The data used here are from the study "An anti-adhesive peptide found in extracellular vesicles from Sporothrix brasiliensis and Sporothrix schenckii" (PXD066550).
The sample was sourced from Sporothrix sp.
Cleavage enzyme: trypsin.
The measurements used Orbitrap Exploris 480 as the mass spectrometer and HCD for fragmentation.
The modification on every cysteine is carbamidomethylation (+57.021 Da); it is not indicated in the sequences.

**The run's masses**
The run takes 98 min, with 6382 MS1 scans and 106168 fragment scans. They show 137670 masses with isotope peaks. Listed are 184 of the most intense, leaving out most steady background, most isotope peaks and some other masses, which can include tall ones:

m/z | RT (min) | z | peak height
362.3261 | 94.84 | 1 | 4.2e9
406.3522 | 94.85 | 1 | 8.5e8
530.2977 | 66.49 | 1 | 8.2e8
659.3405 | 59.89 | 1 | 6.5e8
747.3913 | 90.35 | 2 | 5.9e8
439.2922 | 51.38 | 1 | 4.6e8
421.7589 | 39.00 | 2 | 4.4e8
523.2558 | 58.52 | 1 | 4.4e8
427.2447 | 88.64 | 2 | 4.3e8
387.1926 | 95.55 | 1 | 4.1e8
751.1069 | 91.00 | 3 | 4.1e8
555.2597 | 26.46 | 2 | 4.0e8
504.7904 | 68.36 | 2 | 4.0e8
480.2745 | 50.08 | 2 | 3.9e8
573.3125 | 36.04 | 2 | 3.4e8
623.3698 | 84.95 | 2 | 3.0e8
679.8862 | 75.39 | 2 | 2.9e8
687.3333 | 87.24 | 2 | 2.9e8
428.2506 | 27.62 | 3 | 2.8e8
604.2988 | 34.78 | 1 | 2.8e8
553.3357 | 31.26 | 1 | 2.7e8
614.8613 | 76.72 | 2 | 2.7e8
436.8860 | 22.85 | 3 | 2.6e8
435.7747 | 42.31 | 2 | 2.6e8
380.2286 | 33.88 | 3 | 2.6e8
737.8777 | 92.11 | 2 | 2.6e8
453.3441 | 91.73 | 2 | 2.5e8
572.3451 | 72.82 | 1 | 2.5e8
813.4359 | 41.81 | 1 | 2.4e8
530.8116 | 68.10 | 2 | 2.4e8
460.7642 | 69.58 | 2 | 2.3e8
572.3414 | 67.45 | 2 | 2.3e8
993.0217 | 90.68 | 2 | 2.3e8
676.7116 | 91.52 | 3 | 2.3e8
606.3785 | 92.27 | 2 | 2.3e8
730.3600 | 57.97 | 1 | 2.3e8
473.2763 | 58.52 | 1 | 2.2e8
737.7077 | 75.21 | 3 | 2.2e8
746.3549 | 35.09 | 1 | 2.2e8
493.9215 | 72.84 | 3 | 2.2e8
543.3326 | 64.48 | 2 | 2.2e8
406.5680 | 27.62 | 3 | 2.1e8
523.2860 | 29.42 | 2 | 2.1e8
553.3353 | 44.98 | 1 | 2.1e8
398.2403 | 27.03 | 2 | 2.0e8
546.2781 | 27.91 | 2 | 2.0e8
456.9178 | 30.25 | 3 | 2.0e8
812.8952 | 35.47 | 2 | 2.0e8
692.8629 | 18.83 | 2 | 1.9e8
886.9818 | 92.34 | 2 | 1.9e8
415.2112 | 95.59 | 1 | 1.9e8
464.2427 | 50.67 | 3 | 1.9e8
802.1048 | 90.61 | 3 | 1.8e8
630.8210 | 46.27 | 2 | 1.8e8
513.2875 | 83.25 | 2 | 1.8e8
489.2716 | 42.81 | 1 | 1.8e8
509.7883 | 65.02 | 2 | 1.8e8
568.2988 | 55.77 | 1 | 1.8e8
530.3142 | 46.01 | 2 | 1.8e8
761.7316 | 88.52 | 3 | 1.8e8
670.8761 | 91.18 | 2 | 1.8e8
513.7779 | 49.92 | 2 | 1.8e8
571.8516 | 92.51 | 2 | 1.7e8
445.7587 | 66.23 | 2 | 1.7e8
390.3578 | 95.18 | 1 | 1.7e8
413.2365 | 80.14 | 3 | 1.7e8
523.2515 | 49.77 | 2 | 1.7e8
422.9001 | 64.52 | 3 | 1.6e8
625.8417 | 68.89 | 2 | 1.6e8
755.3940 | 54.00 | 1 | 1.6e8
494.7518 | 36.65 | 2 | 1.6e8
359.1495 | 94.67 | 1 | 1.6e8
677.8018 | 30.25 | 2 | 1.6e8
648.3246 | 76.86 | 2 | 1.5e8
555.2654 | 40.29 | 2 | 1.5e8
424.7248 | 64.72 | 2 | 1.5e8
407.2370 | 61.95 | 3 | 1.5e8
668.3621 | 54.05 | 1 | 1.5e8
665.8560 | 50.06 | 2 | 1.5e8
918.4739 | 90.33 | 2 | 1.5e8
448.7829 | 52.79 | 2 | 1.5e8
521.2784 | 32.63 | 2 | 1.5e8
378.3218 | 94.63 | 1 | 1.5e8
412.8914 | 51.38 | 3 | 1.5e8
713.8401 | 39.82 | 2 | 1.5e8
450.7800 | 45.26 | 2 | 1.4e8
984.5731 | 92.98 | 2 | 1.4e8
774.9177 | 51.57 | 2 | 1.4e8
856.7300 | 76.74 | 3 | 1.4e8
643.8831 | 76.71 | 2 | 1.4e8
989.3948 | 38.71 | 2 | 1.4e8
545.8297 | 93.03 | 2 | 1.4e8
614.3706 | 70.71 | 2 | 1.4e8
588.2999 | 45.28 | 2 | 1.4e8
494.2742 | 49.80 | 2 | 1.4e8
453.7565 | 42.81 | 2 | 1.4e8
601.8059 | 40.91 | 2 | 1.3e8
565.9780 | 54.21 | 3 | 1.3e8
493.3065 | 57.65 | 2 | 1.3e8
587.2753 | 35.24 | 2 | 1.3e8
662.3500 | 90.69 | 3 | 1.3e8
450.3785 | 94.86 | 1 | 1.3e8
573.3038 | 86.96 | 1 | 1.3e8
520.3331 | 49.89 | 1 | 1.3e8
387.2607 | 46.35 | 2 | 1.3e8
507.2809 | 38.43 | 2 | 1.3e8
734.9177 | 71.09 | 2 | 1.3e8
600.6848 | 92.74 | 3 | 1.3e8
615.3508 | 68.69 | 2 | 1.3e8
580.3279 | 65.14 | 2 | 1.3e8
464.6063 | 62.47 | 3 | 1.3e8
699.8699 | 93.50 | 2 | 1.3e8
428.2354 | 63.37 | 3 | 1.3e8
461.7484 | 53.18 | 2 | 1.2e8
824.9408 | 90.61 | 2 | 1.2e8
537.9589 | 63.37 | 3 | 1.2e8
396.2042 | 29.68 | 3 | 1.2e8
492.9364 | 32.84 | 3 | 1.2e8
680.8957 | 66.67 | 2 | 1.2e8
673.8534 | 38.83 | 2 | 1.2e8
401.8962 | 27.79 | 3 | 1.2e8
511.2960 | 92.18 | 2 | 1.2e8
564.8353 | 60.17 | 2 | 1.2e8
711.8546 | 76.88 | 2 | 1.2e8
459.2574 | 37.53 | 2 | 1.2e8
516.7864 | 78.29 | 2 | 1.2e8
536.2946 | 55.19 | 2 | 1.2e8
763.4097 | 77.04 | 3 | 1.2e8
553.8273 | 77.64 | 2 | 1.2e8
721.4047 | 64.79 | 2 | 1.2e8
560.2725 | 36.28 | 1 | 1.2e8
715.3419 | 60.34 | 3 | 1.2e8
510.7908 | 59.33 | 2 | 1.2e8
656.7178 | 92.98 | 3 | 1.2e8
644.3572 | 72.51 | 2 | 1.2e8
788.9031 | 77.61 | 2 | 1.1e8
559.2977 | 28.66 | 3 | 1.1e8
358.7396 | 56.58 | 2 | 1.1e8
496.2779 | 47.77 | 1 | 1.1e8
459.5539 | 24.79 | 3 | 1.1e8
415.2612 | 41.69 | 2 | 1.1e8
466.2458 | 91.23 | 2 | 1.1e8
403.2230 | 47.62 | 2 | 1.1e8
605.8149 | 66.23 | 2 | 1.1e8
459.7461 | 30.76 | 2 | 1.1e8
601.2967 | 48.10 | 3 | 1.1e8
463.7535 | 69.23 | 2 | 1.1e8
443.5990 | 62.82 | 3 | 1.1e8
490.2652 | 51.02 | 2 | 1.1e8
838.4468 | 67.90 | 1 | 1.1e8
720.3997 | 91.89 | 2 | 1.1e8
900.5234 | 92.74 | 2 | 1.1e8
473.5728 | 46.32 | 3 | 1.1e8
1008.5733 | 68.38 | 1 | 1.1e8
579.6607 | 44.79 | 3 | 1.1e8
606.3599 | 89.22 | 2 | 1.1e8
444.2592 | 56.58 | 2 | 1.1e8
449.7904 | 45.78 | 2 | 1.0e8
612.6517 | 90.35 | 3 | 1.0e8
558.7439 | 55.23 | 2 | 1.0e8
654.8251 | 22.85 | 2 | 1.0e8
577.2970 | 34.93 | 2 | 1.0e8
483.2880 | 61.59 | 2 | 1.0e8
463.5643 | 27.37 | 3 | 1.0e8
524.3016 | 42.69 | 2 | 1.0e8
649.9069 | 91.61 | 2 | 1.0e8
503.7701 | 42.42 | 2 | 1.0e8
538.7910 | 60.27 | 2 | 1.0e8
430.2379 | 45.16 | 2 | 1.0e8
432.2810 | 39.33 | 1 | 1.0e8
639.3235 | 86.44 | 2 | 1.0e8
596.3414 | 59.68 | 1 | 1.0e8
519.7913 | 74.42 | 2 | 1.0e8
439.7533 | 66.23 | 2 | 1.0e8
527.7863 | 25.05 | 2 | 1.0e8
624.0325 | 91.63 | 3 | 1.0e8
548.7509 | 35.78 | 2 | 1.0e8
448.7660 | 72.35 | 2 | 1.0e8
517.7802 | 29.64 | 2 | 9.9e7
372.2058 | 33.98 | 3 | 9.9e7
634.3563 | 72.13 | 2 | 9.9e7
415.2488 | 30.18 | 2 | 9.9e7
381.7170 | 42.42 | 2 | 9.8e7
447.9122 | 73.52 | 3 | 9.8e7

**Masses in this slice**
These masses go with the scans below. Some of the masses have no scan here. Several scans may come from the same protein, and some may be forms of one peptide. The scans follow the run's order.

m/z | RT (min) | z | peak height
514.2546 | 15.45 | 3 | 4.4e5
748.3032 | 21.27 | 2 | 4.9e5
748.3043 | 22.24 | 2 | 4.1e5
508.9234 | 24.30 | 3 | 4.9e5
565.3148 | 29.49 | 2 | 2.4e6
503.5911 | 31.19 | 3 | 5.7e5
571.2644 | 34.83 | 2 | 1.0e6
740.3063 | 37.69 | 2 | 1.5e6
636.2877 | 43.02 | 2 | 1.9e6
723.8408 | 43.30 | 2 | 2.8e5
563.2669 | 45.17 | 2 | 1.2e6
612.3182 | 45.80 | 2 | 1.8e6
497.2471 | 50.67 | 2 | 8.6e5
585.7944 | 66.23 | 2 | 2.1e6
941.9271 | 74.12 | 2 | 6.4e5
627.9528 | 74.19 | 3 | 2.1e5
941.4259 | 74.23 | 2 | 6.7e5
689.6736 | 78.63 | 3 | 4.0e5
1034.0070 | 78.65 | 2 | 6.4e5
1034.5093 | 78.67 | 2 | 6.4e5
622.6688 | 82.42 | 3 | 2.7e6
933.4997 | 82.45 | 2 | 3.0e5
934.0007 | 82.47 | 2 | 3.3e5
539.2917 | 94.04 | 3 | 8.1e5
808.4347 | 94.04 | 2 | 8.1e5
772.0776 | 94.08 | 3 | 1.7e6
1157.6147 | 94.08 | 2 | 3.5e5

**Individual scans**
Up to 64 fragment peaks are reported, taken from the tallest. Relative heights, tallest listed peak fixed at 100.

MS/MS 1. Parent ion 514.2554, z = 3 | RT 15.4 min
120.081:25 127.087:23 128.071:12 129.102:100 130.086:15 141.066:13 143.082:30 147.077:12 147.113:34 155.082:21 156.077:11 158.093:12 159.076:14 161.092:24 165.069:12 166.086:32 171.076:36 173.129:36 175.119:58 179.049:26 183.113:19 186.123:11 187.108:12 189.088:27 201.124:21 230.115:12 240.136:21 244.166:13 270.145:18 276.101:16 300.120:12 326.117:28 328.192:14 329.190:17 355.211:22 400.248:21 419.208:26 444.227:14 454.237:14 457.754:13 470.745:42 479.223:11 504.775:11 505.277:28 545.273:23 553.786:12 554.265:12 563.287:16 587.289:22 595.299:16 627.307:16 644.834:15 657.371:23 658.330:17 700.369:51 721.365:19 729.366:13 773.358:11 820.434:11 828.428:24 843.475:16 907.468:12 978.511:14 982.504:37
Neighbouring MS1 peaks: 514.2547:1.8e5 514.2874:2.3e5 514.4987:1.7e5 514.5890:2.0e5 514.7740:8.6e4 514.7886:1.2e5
Leading candidate: STVM(+15.99)QASVSSKPM(+15.99)R
P(correct): 0.99
From: chitin synthase (SEUCBS140593_001145, A0ABP0AVR4, Sporothrix eucalyptigena)
Fragment assignments:
- 175.119: y1
- 419.208: y3
- 721.365: y6
- 820.434: y7
- 907.468: y8
- 454.237: y8 2+
- 978.511: y9
- 553.786: y10 2+
- 627.307: y11 2+
- 189.088: b2
- 158.093: y1-NH3
- 355.211: y3-CH4SO
- 657.371: y6-CH4SO
- 843.475: y8-CH4SO
- 545.273: y10-NH3 2+
- 171.076: b2-H2O
- 270.145: b3-H2O
- 161.092: a2

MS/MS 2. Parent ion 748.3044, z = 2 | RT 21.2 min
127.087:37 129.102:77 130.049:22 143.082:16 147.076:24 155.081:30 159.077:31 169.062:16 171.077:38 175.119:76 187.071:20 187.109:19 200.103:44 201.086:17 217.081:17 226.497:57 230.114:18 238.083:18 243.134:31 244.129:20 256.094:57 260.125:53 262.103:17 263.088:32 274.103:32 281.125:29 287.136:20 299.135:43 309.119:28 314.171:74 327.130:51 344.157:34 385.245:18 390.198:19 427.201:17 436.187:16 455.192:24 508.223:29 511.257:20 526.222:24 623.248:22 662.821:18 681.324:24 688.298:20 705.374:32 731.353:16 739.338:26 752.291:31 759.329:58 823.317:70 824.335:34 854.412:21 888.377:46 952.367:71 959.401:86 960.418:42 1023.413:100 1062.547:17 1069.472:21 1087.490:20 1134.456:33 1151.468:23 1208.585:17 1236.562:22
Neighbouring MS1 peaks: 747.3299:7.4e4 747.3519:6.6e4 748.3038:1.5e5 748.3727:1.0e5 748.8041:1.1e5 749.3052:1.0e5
Leading candidate: EGSAQAEAEDM(+15.99)ADR
P(correct): 0.99
From: chitin synthase (SEUCBS140593_001145, A0ABP0AVR4, Sporothrix eucalyptigena)
Fragment assignments:
- 175.119: y1
- 508.223: y4
- 623.248: y5
- 752.291: y6
- 823.317: y7
- 952.367: y8
- 1023.413: y9
- 1151.468: y10
- 187.071: b2
- 274.103: b3
- 344.157: y3-NH3
- 759.329: y7-CH4SO
- 888.377: y8-CH4SO
- 1134.456: y10-NH3
- 169.062: b2-H2O
- 256.094: b3-H2O
- 327.130: b4-H2O
- 455.192: b5-H2O
- 526.222: b6-H2O
- 159.077: a2
- 287.136: int SAQ

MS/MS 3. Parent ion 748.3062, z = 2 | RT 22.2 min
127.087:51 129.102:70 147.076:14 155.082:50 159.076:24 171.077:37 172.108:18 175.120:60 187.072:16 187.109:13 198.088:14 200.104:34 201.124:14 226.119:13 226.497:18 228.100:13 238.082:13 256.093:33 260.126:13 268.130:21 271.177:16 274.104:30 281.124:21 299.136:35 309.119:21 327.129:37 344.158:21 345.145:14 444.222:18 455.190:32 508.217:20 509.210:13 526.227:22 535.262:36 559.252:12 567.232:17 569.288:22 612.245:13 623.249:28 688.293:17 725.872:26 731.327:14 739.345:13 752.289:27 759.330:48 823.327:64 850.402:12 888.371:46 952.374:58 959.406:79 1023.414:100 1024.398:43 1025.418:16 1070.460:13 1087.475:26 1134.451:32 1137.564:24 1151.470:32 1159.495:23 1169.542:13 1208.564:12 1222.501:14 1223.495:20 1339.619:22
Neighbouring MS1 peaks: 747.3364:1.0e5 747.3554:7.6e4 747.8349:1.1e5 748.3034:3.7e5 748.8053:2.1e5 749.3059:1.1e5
The same precursor as scan 2. Recurring here: that scan's y1, y4, y5, y6, y7, y8, y9 and y10.
Leading candidate: EGSAQAEAEDM(+15.99)ADR
P(correct): 0.99
From: chitin synthase (SEUCBS140593_001145, A0ABP0AVR4, Sporothrix eucalyptigena)
Fragment assignments:
- 175.120: y1
- 508.217: y4
- 623.249: y5
- 752.289: y6
- 823.327: y7
- 952.374: y8
- 1023.414: y9
- 1151.470: y10
- 1222.501: y11
- 187.072: b2
- 274.104: b3
- 345.145: b4
- 344.158: y3-NH3
- 444.222: y4-CH4SO
- 559.252: y5-CH4SO
- 688.293: y6-CH4SO
- 759.330: y7-CH4SO
- 888.371: y8-CH4SO
- 959.406: y9-CH4SO
- 1087.475: y10-CH4SO
- 1134.451: y10-NH3
- 567.232: y10-H2O 2+
- 256.093: b3-H2O
- 327.129: b4-H2O
- 455.190: b5-H2O
- 526.227: b6-H2O
- 159.076: a2
- 1223.495: y11 M+1

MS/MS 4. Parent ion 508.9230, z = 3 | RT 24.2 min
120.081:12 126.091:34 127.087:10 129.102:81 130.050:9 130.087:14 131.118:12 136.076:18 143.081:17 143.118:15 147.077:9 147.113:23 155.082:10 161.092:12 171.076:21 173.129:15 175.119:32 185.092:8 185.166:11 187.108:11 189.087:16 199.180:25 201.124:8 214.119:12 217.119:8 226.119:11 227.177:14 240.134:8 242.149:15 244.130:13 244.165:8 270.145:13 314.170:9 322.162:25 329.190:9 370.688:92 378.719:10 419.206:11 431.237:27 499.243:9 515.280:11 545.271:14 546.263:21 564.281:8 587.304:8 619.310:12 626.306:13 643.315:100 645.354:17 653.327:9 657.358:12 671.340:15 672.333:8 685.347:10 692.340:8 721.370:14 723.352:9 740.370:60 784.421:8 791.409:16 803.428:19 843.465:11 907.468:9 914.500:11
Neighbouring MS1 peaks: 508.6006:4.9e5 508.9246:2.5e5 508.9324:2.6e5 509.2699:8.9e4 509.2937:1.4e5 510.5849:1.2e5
Compared with scan 1, this peptide measures about 16.00 Da lighter. Shared peaks include scan 1's b2, y1, y3, y6 and y8. Moved by the same mass, divided by the ion's charge: scan 1's y11 2+ to 619.310.
Leading candidate: STVMQASVSSKPM(+15.99)R
P(correct): 0.90
From: chitin synthase (SEUCBS140593_001145, A0ABP0AVR4, Sporothrix eucalyptigena)
Fragment assignments:
- 175.119: y1
- 419.206: y3
- 721.370: y6
- 907.468: y8
- 619.310: y11 2+
- 189.087: b2
- 843.465: y8-CH4SO
- 914.500: y9-CH4SO
- 587.304: y11-CH4SO 2+
- 171.076: b2-H2O
- 270.145: b3-H2O
- 545.271: b11-NH3 2+
- 161.092: a2

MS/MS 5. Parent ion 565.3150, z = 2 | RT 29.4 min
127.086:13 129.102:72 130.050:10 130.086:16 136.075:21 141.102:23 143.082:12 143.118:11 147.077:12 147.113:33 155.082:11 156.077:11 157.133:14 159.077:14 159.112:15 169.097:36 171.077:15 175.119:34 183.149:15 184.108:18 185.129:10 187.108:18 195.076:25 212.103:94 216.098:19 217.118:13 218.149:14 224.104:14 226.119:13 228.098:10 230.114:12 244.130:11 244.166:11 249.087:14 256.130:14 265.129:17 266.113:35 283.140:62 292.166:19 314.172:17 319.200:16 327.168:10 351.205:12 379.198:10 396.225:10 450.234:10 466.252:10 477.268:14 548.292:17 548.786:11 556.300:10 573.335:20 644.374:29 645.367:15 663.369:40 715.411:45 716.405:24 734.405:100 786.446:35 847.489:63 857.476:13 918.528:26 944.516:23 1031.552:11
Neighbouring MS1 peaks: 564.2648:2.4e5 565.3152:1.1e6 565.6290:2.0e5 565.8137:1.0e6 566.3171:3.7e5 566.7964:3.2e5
Leading candidate: NPAIAVSSATAK
P(correct): 0.99
From: chitin synthase (SEUCBS140593_001145, A0ABP0AVR4, Sporothrix eucalyptigena)
Fragment assignments:
- 147.113: y1
- 218.149: y2
- 319.200: y3
- 477.268: y5
- 663.369: y7
- 734.405: y8
- 847.489: y9
- 918.528: y10
- 212.103: b2
- 283.140: b3
- 396.225: b4
- 129.102: y1-H2O
- 130.086: y1-NH3
- 195.076: b2-NH3
- 265.129: b3-H2O
- 266.113: b3-NH3
- 379.198: b4-NH3
- 450.234: b5-NH3
- 184.108: a2
- 141.102: int PA-CO
- 157.133: int AI-CO
- 159.077: int SA
- 159.112: int VS-CO
- 169.097: int PA
- 185.129: int AI
- 187.108: int VS
- 226.119: int ATA-H2O
- 244.130: int ATA

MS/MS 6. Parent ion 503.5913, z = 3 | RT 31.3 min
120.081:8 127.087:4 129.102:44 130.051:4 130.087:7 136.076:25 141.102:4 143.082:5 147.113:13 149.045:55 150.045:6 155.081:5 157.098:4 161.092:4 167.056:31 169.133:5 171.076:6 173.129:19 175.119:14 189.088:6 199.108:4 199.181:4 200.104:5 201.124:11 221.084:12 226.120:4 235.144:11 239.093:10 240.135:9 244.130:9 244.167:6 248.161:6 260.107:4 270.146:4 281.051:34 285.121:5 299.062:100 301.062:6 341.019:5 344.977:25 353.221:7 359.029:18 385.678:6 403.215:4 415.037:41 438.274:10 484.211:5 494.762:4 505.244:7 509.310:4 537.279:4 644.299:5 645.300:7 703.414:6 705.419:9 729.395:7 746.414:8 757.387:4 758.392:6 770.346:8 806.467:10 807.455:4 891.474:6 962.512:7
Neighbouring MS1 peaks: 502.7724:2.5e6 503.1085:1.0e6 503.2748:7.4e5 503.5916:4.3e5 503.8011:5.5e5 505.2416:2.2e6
Compared with scan 4, the neutral mass is about 16.00 Da lighter. The peaks in common include scan 4's b2 and y1. Shifted by that mass: that scan's y3 to 403.215, y8 to 891.474.
Leading candidate: STVMQASVSSKPMR
P(correct): 0.90
From: chitin synthase (SEUCBS140593_001145, A0ABP0AVR4, Sporothrix eucalyptigena)
Fragment assignments:
- 175.119: y1
- 403.215: y3
- 891.474: y8
- 962.512: y9
- 189.088: b2
- 537.279: y10-NH3 2+
- 171.076: b2-H2O
- 270.146: b3-H2O
- 161.092: a2

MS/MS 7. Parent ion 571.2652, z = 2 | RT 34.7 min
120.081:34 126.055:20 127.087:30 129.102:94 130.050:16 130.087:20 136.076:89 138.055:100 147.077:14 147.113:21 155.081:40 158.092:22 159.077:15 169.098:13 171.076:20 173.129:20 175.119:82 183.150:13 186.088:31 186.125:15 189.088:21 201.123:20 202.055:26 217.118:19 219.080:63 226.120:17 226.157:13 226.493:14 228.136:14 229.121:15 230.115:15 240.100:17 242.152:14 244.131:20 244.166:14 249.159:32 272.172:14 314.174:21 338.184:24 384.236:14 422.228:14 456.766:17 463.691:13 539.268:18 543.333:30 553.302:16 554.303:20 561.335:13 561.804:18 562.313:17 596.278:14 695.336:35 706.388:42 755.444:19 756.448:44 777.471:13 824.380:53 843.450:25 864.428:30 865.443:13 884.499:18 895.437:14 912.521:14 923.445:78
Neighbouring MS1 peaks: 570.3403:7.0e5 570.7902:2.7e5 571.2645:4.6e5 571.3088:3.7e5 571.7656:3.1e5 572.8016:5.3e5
Leading candidate: AM(+15.99)VEVEEYR
P(correct): 0.99
From: a variant or close relative of chitin synthase (SEUCBS140593_001145, A0ABP0AVR4, Sporothrix eucalyptigena)
Fragment assignments:
- 175.119: y1
- 338.184: y2
- 695.336: y5
- 824.380: y6
- 923.445: y7
- 219.080: b2
- 158.092: y1-NH3
- 155.081: b2-CH4SO
- 539.268: precursor-CH4SO 2+
- 136.076: Imm-Y

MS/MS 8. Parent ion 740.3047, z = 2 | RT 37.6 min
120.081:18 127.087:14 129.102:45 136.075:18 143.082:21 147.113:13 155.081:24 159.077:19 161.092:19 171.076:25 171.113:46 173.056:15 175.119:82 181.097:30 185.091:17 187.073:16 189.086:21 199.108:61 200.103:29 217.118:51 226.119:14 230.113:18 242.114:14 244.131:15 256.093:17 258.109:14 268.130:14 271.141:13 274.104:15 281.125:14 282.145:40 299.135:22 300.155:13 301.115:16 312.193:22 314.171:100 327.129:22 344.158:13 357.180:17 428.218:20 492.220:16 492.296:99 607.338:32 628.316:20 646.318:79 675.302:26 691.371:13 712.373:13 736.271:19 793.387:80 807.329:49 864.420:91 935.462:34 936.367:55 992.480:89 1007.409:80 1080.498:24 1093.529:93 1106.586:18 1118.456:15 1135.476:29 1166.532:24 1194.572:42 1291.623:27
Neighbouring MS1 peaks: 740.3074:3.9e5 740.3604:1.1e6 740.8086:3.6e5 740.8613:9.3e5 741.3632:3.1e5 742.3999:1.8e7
Against scan 2, the neutral mass is about 16.00 Da lighter. The peaks in common include scan 2's b2, b3 and y1. Shifted by that mass: that scan's y4 to 492.220, y7 to 807.329, y8 to 936.367, y9 to 1007.409, y10 to 1135.476.
Leading candidate: EGSAQAEAEDMADR
P(correct): 0.99
From: chitin synthase (SEUCBS140593_001145, A0ABP0AVR4, Sporothrix eucalyptigena)
Fragment assignments:
- 175.119: y1
- 492.220: y4
- 807.329: y7
- 936.367: y8
- 1007.409: y9
- 1135.476: y10
- 187.073: b2
- 274.104: b3
- 344.158: y3-NH3
- 1118.456: y10-NH3
- 256.093: b3-H2O
- 327.129: b4-H2O
- 159.077: a2
- 271.141: int AQA

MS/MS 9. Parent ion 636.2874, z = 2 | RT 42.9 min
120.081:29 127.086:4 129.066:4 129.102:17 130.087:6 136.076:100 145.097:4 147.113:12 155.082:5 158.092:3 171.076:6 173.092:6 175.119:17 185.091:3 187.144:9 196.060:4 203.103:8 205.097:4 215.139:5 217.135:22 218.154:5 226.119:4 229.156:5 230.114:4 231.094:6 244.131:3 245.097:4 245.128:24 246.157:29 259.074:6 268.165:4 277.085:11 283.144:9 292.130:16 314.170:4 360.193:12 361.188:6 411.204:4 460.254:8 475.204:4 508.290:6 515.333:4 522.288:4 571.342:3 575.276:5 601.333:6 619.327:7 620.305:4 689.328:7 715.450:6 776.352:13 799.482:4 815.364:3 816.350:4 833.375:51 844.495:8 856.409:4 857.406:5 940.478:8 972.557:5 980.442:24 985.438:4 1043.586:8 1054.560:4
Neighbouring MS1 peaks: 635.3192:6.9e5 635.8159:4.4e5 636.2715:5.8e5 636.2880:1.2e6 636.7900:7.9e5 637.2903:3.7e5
Leading candidate: AGYFGSNDVDAR
P(correct): 0.99
From: chitin synthase (SEUCBS140593_001145, A0ABP0AVR4, Sporothrix eucalyptigena)
Fragment assignments:
- 175.119: y1
- 246.157: y2
- 361.188: y3
- 460.254: y4
- 575.276: y5
- 689.328: y6
- 776.352: y7
- 833.375: y8
- 980.442: y9
- 129.066: b2
- 292.130: b3
- 158.092: y1-NH3
- 815.364: y8-H2O
- 816.350: y8-NH3
- 205.097: int FG
- 120.081: Imm-F
- 136.076: Imm-Y

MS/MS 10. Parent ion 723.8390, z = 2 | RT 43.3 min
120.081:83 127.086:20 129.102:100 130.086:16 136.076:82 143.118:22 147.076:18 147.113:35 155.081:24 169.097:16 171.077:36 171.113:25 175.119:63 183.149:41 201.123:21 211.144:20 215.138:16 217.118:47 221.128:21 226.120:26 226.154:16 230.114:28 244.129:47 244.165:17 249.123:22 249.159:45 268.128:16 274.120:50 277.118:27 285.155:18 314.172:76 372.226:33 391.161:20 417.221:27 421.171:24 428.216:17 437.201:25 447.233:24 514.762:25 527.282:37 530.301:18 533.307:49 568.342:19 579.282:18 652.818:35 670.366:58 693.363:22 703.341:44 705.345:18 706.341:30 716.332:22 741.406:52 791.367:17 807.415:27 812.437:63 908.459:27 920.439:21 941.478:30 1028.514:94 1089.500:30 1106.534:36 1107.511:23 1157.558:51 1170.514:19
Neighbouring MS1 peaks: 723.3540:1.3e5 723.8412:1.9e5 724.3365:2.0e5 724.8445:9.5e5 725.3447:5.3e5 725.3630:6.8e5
Leading candidate: IYDM(+15.99)TNYIANGR
P(correct): 0.99
From: chitin synthase (SEUCBS140593_001145, A0ABP0AVR4, Sporothrix eucalyptigena)
Fragment assignments:
- 175.119: y1
- 417.221: y4
- 530.301: y5
- 693.363: y6
- 807.415: y7
- 908.459: y8
- 1170.514: y10
- 249.159: a2
- 136.076: Imm-Y

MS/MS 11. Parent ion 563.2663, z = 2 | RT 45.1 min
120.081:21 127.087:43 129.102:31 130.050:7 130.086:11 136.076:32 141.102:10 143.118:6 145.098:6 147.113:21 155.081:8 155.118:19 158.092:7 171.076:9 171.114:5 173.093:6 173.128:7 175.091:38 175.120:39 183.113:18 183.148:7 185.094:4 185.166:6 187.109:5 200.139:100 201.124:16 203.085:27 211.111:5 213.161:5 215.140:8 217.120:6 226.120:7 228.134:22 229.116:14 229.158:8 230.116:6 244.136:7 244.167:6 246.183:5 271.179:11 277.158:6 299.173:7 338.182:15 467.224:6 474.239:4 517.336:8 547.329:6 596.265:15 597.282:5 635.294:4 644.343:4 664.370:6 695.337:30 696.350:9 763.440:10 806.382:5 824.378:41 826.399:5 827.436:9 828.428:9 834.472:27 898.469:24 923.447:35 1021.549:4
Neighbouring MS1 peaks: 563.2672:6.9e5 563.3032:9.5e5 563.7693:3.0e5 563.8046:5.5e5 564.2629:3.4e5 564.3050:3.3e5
Compared with scan 7, this peptide measures about 16.00 Da lighter. The peaks in common include that scan's y1, y2, y5, y6 and y7. Moved by the same mass: scan 7's b2 to 203.085.
Leading candidate: AMVEVEEYR
P(correct): 0.99
From: a variant or close relative of chitin synthase (SEUCBS140593_001145, A0ABP0AVR4, Sporothrix eucalyptigena)
Fragment assignments:
- 175.120: y1
- 338.182: y2
- 467.224: y3
- 596.265: y4
- 695.337: y5
- 824.378: y6
- 923.447: y7
- 203.085: b2
- 158.092: y1-NH3
- 175.091: a2
- 136.076: Imm-Y

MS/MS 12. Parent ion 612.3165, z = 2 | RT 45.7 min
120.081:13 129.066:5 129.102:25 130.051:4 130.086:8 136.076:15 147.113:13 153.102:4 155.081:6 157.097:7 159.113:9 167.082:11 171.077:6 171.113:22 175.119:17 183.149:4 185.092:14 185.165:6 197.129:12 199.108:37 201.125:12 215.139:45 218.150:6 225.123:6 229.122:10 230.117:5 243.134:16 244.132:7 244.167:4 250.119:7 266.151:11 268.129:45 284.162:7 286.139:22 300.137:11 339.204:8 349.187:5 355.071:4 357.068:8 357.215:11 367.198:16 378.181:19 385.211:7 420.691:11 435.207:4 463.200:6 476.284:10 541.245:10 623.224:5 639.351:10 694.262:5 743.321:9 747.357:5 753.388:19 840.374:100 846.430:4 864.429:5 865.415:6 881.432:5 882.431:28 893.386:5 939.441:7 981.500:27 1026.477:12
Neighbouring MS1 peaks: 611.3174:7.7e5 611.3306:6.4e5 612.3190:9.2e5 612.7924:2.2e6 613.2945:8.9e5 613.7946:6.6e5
Leading candidate: EIVENYSTIR
P(correct): 0.99
From: chitin synthase (SEUCBS140593_001145, A0ABP0AVR4, Sporothrix eucalyptigena)
Fragment assignments:
- 175.119: y1
- 476.284: y4
- 639.351: y5
- 753.388: y6
- 882.431: y7
- 981.500: y8
- 243.134: b2
- 225.123: b2-H2O
- 215.139: a2
- 136.076: Imm-Y

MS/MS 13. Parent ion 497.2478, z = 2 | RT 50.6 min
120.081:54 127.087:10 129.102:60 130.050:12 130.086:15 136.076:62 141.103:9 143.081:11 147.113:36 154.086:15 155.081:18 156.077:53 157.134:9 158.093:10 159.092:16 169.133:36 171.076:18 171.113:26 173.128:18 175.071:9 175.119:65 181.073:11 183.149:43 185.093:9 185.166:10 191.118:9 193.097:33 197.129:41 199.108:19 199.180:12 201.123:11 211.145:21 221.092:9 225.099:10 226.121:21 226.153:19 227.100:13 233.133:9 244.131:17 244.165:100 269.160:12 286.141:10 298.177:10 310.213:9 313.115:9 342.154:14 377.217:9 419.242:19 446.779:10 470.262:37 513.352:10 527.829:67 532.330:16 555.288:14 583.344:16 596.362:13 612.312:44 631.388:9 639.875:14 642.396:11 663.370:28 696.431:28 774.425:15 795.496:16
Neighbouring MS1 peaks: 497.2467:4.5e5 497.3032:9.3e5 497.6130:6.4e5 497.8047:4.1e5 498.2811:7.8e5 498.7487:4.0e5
Leading candidate: DSQMILMR
P(correct): 0.90
From: chitin synthase (SEUCBS140593_001145, A0ABP0AVR4, Sporothrix eucalyptigena)
Fragment assignments:
- 175.119: y1
- 419.242: y3
- 532.330: y4
- 663.370: y5
- 158.093: y1-NH3
- 313.115: b3-H2O
- 175.071: a2
Likely interfering peptide: TPVLLPEPK (2+, m/z 497.30): y1 147.113, b2 199.108, y2 244.165, b3 298.177, y4 470.262, y5 583.344, y6 696.431, y7 795.496

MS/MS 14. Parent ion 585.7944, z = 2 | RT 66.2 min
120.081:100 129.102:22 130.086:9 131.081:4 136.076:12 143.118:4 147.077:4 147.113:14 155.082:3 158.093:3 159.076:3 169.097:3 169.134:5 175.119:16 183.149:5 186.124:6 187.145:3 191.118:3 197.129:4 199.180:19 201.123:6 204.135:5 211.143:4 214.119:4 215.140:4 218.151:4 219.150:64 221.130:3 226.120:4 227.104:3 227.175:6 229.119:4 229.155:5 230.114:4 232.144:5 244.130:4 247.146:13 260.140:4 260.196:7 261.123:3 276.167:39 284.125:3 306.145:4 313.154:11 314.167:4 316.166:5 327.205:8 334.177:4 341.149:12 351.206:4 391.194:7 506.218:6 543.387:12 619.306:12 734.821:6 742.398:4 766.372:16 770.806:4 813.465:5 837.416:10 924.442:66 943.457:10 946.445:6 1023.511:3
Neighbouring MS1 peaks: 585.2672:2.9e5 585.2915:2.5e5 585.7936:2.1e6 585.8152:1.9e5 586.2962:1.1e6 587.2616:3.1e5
Leading candidate: FVSAFLDDTR
P(correct): 0.99
From: a variant or close relative of chitin synthase (SEUCBS140593_001145, A0ABP0AVR4, Sporothrix eucalyptigena)
Fragment assignments:
- 175.119: y1
- 276.167: y2
- 391.194: y3
- 506.218: y4
- 619.306: y5
- 766.372: y6
- 837.416: y7
- 924.442: y8
- 1023.511: y9
- 247.146: b2
- 334.177: b3
- 158.093: y1-NH3
- 316.166: b3-H2O
- 219.150: a2
- 131.081: int SA-CO
- 159.076: int SA
- 201.123: int LD-CO
- 229.119: int LD
- 306.145: int SAF
- 120.081: Imm-F

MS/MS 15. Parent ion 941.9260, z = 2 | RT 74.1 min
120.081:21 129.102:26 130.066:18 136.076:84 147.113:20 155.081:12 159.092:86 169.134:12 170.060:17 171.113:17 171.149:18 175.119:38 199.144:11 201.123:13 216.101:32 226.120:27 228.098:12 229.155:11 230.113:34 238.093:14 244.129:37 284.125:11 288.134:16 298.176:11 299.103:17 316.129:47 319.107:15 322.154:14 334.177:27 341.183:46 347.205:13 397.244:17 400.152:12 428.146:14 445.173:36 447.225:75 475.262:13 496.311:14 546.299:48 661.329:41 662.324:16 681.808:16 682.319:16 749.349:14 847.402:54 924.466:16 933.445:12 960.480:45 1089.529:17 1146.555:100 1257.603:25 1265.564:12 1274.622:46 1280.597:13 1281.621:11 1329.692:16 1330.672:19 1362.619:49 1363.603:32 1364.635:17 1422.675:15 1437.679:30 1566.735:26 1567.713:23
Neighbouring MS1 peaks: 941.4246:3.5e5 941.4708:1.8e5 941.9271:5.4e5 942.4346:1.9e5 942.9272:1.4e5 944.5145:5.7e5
Leading candidate: WEEYQGELWDAQTAR with an M+1 precursor
P(correct): 0.99
From: chitin synthase (SEUCBS140593_001145, A0ABP0AVR4, Sporothrix eucalyptigena)
Fragment assignments:
- 175.119: y1
- 347.205: y3
- 475.262: y4
- 546.299: y5
- 661.329: y6
- 847.402: y7
- 960.480: y8
- 1089.529: y9
- 1146.555: y10
- 1274.622: y11
- 1437.679: y12
- 1566.735: y13
- 316.129: b2
- 445.173: b3
- 1257.603: y11-NH3
- 288.134: a2
- 230.113: int QT
- 136.076: Imm-Y
- 159.092: Imm-W

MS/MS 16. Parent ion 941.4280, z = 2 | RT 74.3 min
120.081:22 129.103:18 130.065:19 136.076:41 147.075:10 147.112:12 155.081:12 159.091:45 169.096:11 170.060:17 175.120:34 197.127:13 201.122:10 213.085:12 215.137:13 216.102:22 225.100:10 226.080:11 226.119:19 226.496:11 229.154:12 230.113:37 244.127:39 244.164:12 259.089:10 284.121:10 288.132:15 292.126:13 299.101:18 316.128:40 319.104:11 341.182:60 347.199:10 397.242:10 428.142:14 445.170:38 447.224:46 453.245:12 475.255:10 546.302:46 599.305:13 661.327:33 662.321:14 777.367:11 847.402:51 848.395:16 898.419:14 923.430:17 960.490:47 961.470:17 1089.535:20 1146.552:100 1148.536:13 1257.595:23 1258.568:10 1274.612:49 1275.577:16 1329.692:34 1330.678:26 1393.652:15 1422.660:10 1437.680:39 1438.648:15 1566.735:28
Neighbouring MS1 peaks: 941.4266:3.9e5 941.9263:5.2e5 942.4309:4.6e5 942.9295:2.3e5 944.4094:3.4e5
Leading candidate: WEEYQGELWDAQTAR
P(correct): 0.99
From: chitin synthase (SEUCBS140593_001145, A0ABP0AVR4, Sporothrix eucalyptigena)
Fragment assignments:
- 175.120: y1
- 347.199: y3
- 475.255: y4
- 546.302: y5
- 661.327: y6
- 847.402: y7
- 960.490: y8
- 1089.535: y9
- 1146.552: y10
- 1274.612: y11
- 1437.680: y12
- 1566.735: y13
- 848.395: y14 2+
- 316.128: b2
- 445.170: b3
- 1257.595: y11-NH3
- 288.132: a2
- 230.113: int QT
- 136.076: Imm-Y
- 159.091: Imm-W

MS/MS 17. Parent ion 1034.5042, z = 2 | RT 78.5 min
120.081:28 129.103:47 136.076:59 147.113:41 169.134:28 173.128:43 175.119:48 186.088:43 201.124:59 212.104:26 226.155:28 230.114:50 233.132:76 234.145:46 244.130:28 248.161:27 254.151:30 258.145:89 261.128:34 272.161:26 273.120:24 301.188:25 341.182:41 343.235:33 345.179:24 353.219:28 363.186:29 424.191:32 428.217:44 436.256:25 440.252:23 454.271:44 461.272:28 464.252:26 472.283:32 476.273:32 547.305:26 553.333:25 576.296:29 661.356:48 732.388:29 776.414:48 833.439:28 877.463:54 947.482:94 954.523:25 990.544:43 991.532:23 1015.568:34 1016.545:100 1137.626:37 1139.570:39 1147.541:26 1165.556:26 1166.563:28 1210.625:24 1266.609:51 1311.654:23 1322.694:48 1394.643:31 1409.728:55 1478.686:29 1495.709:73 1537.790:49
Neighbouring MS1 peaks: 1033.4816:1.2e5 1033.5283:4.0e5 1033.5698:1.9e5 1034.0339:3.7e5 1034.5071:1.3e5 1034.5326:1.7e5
Leading candidate: ANSEQGASGQFLTSLDNVTK with an M+1 precursor
P(correct): 0.98
From: chitin synthase (SEUCBS140593_001145, A0ABP0AVR4, Sporothrix eucalyptigena)
Fragment assignments:
- 147.113: y1
- 248.161: y2
- 461.272: y4
- 576.296: y5
- 776.414: y7
- 877.463: y8
- 990.544: y9
- 1137.626: y10
- 1322.694: y12
- 1409.728: y13
- 1537.790: y15
- 186.088: b2
- 273.120: b3
- 129.103: y1-H2O
- 120.081: Imm-F

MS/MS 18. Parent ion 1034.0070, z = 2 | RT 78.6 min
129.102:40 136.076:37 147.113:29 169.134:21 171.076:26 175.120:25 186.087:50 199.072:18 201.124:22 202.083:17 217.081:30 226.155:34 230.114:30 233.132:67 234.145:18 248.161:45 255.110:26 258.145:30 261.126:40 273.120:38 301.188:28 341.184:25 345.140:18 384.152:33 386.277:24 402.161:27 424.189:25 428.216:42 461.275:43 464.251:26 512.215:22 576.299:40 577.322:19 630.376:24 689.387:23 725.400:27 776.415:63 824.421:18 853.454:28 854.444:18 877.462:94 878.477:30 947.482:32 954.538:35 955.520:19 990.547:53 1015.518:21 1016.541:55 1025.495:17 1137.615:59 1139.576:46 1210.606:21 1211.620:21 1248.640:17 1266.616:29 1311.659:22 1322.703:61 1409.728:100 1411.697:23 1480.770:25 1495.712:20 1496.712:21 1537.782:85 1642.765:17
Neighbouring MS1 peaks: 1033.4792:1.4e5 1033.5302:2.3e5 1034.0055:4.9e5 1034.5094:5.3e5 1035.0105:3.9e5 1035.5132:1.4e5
Leading candidate: ANSEQGASGQFLTSLDNVTK
P(correct): 0.99
From: chitin synthase (SEUCBS140593_001145, A0ABP0AVR4, Sporothrix eucalyptigena)
Fragment assignments:
- 147.113: y1
- 248.161: y2
- 461.275: y4
- 576.299: y5
- 689.387: y6
- 776.415: y7
- 877.462: y8
- 990.547: y9
- 1137.615: y10
- 1322.703: y12
- 1409.728: y13
- 1480.770: y14
- 1537.782: y15
- 186.087: b2
- 273.120: b3
- 402.161: b4
- 129.102: y1-H2O
- 1248.640: y11-NH3
- 824.421: y16-H2O 2+
- 255.110: b3-H2O
- 384.152: b4-H2O
- 512.215: b5-H2O
- 1025.495: precursor-NH3 2+
- 199.072: int SE-H2O
- 201.124: int SL
- 202.083: int NS
- 217.081: int SE
- 345.140: int SEQ

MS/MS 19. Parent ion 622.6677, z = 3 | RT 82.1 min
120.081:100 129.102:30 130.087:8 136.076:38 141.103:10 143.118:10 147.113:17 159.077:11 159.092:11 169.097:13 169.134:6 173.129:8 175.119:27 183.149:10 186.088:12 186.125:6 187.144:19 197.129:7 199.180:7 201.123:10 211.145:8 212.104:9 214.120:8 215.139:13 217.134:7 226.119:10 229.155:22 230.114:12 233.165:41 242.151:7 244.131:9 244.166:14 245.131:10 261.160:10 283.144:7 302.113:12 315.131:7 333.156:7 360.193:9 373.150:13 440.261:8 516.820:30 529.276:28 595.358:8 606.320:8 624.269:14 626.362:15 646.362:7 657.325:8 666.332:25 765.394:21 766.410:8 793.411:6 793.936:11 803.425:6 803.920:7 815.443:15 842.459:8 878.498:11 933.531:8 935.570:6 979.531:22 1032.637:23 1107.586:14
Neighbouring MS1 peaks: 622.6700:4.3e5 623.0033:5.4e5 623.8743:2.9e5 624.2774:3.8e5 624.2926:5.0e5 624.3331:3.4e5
Leading candidate: LFGQEALQTIVHPQER
P(correct): 0.99
From: chitin synthase (SEUCBS140593_001145, A0ABP0AVR4, Sporothrix eucalyptigena)
Fragment assignments:
- 175.119: y1
- 529.276: y4
- 666.332: y5
- 765.394: y6
- 878.498: y7
- 979.531: y8
- 1107.586: y9
- 646.362: y11 2+
- 803.425: y14 2+
- 261.160: b2
- 766.410: y13-NH3 2+
- 233.165: a2
- 315.131: int GQE
- 333.156: int FGQ
- 120.081: Imm-F
- 803.920: y14 2+ M+1

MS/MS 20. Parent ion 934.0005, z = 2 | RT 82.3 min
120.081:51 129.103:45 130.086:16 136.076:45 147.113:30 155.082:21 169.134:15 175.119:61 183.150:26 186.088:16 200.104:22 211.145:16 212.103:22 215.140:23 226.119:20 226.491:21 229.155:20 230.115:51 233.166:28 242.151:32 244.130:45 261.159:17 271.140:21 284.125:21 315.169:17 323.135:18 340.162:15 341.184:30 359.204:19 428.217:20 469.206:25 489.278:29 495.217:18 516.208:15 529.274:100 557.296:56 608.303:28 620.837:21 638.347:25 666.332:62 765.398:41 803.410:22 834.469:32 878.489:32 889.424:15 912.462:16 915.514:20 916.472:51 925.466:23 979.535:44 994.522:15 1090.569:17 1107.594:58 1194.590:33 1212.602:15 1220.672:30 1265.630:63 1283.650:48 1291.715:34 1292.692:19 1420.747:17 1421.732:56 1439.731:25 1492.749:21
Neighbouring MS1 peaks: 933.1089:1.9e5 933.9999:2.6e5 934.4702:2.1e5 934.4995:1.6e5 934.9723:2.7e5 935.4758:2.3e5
Leading candidate: LFGQEALQTIVHPQER with an M+1 precursor
P(correct): 0.99
From: chitin synthase (SEUCBS140593_001145, A0ABP0AVR4, Sporothrix eucalyptigena)
Fragment assignments:
- 175.119: y1
- 529.274: y4
- 666.332: y5
- 765.398: y6
- 878.489: y7
- 979.535: y8
- 1107.594: y9
- 1220.672: y10
- 1291.715: y11
- 1420.747: y12
- 803.410: y14 2+
- 261.159: b2
- 1090.569: y9-NH3
- 233.166: a2
- 120.081: Imm-F

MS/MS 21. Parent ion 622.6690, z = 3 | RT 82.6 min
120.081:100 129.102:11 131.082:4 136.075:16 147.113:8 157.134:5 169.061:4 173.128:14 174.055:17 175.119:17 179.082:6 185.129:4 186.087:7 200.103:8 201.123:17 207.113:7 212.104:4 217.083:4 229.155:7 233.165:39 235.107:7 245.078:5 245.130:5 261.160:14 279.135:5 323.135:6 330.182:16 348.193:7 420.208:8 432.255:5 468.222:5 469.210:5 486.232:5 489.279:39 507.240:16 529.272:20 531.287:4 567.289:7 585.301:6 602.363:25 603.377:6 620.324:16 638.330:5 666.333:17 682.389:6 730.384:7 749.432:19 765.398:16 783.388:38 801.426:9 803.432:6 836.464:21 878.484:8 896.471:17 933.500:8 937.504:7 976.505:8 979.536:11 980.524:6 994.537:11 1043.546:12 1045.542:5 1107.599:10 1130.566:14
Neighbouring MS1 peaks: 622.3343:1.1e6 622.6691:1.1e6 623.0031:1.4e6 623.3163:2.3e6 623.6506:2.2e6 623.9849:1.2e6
Same precursor as scan 19. Recurring here: scan 19's y1, y4, y5, y6, y7, y8, y9 and y14 2+.
Leading candidate: LFGQEALQTIVHPQER
P(correct): 0.99
From: chitin synthase (SEUCBS140593_001145, A0ABP0AVR4, Sporothrix eucalyptigena)
Fragment assignments:
- 175.119: y1
- 529.272: y4
- 666.333: y5
- 765.398: y6
- 878.484: y7
- 979.536: y8
- 1107.599: y9
- 803.432: y14 2+
- 261.160: b2
- 233.165: a2
- 933.500: precursor 2+
- 120.081: Imm-F

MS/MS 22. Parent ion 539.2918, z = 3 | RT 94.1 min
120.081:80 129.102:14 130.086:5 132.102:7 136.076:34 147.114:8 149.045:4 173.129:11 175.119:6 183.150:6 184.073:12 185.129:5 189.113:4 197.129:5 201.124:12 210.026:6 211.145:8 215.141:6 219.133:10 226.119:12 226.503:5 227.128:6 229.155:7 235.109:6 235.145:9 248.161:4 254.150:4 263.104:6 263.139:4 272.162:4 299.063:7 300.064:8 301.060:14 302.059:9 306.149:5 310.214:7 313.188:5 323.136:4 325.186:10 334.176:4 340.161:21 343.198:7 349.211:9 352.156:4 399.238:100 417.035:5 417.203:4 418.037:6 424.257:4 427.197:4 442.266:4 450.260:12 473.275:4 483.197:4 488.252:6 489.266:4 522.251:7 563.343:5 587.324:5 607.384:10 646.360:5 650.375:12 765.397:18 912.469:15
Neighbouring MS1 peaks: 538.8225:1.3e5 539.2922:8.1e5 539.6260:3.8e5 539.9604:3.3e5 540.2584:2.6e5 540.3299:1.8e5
Leading candidate: VSLAAYVFDSLTTTK
P(correct): 0.99
From: a variant or close relative of chitin synthase (SEUCBS140593_001145, A0ABP0AVR4, Sporothrix eucalyptigena)
Fragment assignments:
- 147.114: y1
- 248.161: y2
- 349.211: y3
- 450.260: y4
- 563.343: y5
- 650.375: y6
- 765.397: y7
- 912.469: y8
- 442.266: b5
- 129.102: y1-H2O
- 130.086: y1-NH3
- 424.257: b5-H2O
- 587.324: b6-H2O
- 254.150: int SLA-H2O
- 272.162: int SLA
- 306.149: int AAY
- 334.176: int AYV
- 343.198: int SLAA
- 417.203: int DSLT
- 120.081: Imm-F
- 136.076: Imm-Y

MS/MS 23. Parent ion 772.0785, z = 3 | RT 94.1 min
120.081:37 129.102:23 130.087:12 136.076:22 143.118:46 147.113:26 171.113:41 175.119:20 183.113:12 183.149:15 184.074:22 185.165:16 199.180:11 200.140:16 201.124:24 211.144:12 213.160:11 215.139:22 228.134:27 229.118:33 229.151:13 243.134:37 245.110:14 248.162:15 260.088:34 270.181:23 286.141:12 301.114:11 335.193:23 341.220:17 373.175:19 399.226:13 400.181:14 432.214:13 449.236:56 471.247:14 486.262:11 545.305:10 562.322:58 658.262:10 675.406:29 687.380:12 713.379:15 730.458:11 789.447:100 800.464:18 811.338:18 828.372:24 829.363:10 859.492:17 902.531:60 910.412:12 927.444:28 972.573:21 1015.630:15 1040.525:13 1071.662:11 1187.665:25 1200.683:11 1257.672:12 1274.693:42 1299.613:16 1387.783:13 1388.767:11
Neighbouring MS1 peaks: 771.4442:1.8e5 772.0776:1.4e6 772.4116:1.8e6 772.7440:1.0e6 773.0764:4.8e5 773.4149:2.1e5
Leading candidate: GLVEENGEVISGDLLNLINSTK
P(correct): 0.99
From: chitin synthase (SEUCBS140593_001145, A0ABP0AVR4, Sporothrix eucalyptigena)
Fragment assignments:
- 147.113: y1
- 248.162: y2
- 335.193: y3
- 449.236: y4
- 562.322: y5
- 675.406: y6
- 789.447: y7
- 902.531: y8
- 1187.665: y11
- 1274.693: y12
- 1387.783: y13
- 171.113: b2
- 270.181: b3
- 399.226: b4
- 828.372: b8
- 927.444: b9
- 1040.525: b10
- 1299.613: b13
- 129.102: y1-H2O
- 130.087: y1-NH3
- 432.214: y4-NH3
- 1257.672: y12-NH3
- 910.412: b9-NH3
- 143.118: a2
- 183.113: int IS-H2O
- 185.165: int LV-CO
- 200.140: int LN-CO
- 201.124: int IS
- 213.160: int LV
- 228.134: int LN
- 229.118: int VE
- 260.088: int SGD
- 286.141: int GEV
- 301.114: int ENG
- 341.220: int LLN
- 373.175: int ISGD
- 400.181: int NGEV
- 471.247: int LVEE

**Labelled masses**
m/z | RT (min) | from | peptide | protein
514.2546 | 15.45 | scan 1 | STVM(+15.99)QASVSSKPM(+15.99)R | chitin synthase (A0ABP0AVR4)
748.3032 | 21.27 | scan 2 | EGSAQAEAEDM(+15.99)ADR | chitin synthase (A0ABP0AVR4)
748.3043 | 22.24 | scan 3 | EGSAQAEAEDM(+15.99)ADR | chitin synthase (A0ABP0AVR4)
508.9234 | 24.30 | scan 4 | STVMQASVSSKPM(+15.99)R | chitin synthase (A0ABP0AVR4)
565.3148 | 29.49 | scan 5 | NPAIAVSSATAK | chitin synthase (A0ABP0AVR4)
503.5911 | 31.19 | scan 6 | STVMQASVSSKPMR | chitin synthase (A0ABP0AVR4)
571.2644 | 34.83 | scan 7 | AM(+15.99)VEVEEYR | a variant or close relative of chitin synthase (A0ABP0AVR4)
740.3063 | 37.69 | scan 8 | EGSAQAEAEDMADR | chitin synthase (A0ABP0AVR4)
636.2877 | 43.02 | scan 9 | AGYFGSNDVDAR | chitin synthase (A0ABP0AVR4)
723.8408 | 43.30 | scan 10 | IYDM(+15.99)TNYIANGR | chitin synthase (A0ABP0AVR4)
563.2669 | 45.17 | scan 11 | AMVEVEEYR | a variant or close relative of chitin synthase (A0ABP0AVR4)
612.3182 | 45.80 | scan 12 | EIVENYSTIR | chitin synthase (A0ABP0AVR4)
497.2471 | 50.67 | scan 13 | DSQMILMR | chitin synthase (A0ABP0AVR4)
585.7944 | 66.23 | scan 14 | FVSAFLDDTR | a variant or close relative of chitin synthase (A0ABP0AVR4)
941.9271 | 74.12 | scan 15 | WEEYQGELWDAQTAR with an M+1 precursor | chitin synthase (A0ABP0AVR4)
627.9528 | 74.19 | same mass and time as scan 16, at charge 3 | WEEYQGELWDAQTAR | chitin synthase (A0ABP0AVR4)
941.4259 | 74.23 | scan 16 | WEEYQGELWDAQTAR | chitin synthase (A0ABP0AVR4)
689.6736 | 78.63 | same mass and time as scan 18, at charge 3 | ANSEQGASGQFLTSLDNVTK | chitin synthase (A0ABP0AVR4)
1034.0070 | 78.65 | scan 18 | ANSEQGASGQFLTSLDNVTK | chitin synthase (A0ABP0AVR4)
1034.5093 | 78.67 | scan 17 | ANSEQGASGQFLTSLDNVTK with an M+1 precursor | chitin synthase (A0ABP0AVR4)
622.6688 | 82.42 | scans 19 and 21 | LFGQEALQTIVHPQER | chitin synthase (A0ABP0AVR4)
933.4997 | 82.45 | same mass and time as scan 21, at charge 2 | LFGQEALQTIVHPQER | chitin synthase (A0ABP0AVR4)
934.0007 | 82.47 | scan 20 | LFGQEALQTIVHPQER with an M+1 precursor | chitin synthase (A0ABP0AVR4)
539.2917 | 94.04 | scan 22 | VSLAAYVFDSLTTTK | a variant or close relative of chitin synthase (A0ABP0AVR4)
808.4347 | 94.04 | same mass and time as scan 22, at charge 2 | VSLAAYVFDSLTTTK | a variant or close relative of chitin synthase (A0ABP0AVR4)
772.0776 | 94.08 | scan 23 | GLVEENGEVISGDLLNLINSTK | chitin synthase (A0ABP0AVR4)
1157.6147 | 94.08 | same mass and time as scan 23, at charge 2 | GLVEENGEVISGDLLNLINSTK | chitin synthase (A0ABP0AVR4)

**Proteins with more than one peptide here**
- Scans 1, 2, 3, 4, 5, 6, 7, 8, 9, 10, 11, 12, 13, 14, 15, 16, 17, 18, 19, 20, 21, 22 and 23: 14 peptides of chitin synthase (SEUCBS140593_001145, A0ABP0AVR4, Sporothrix eucalyptigena) or of its close relatives.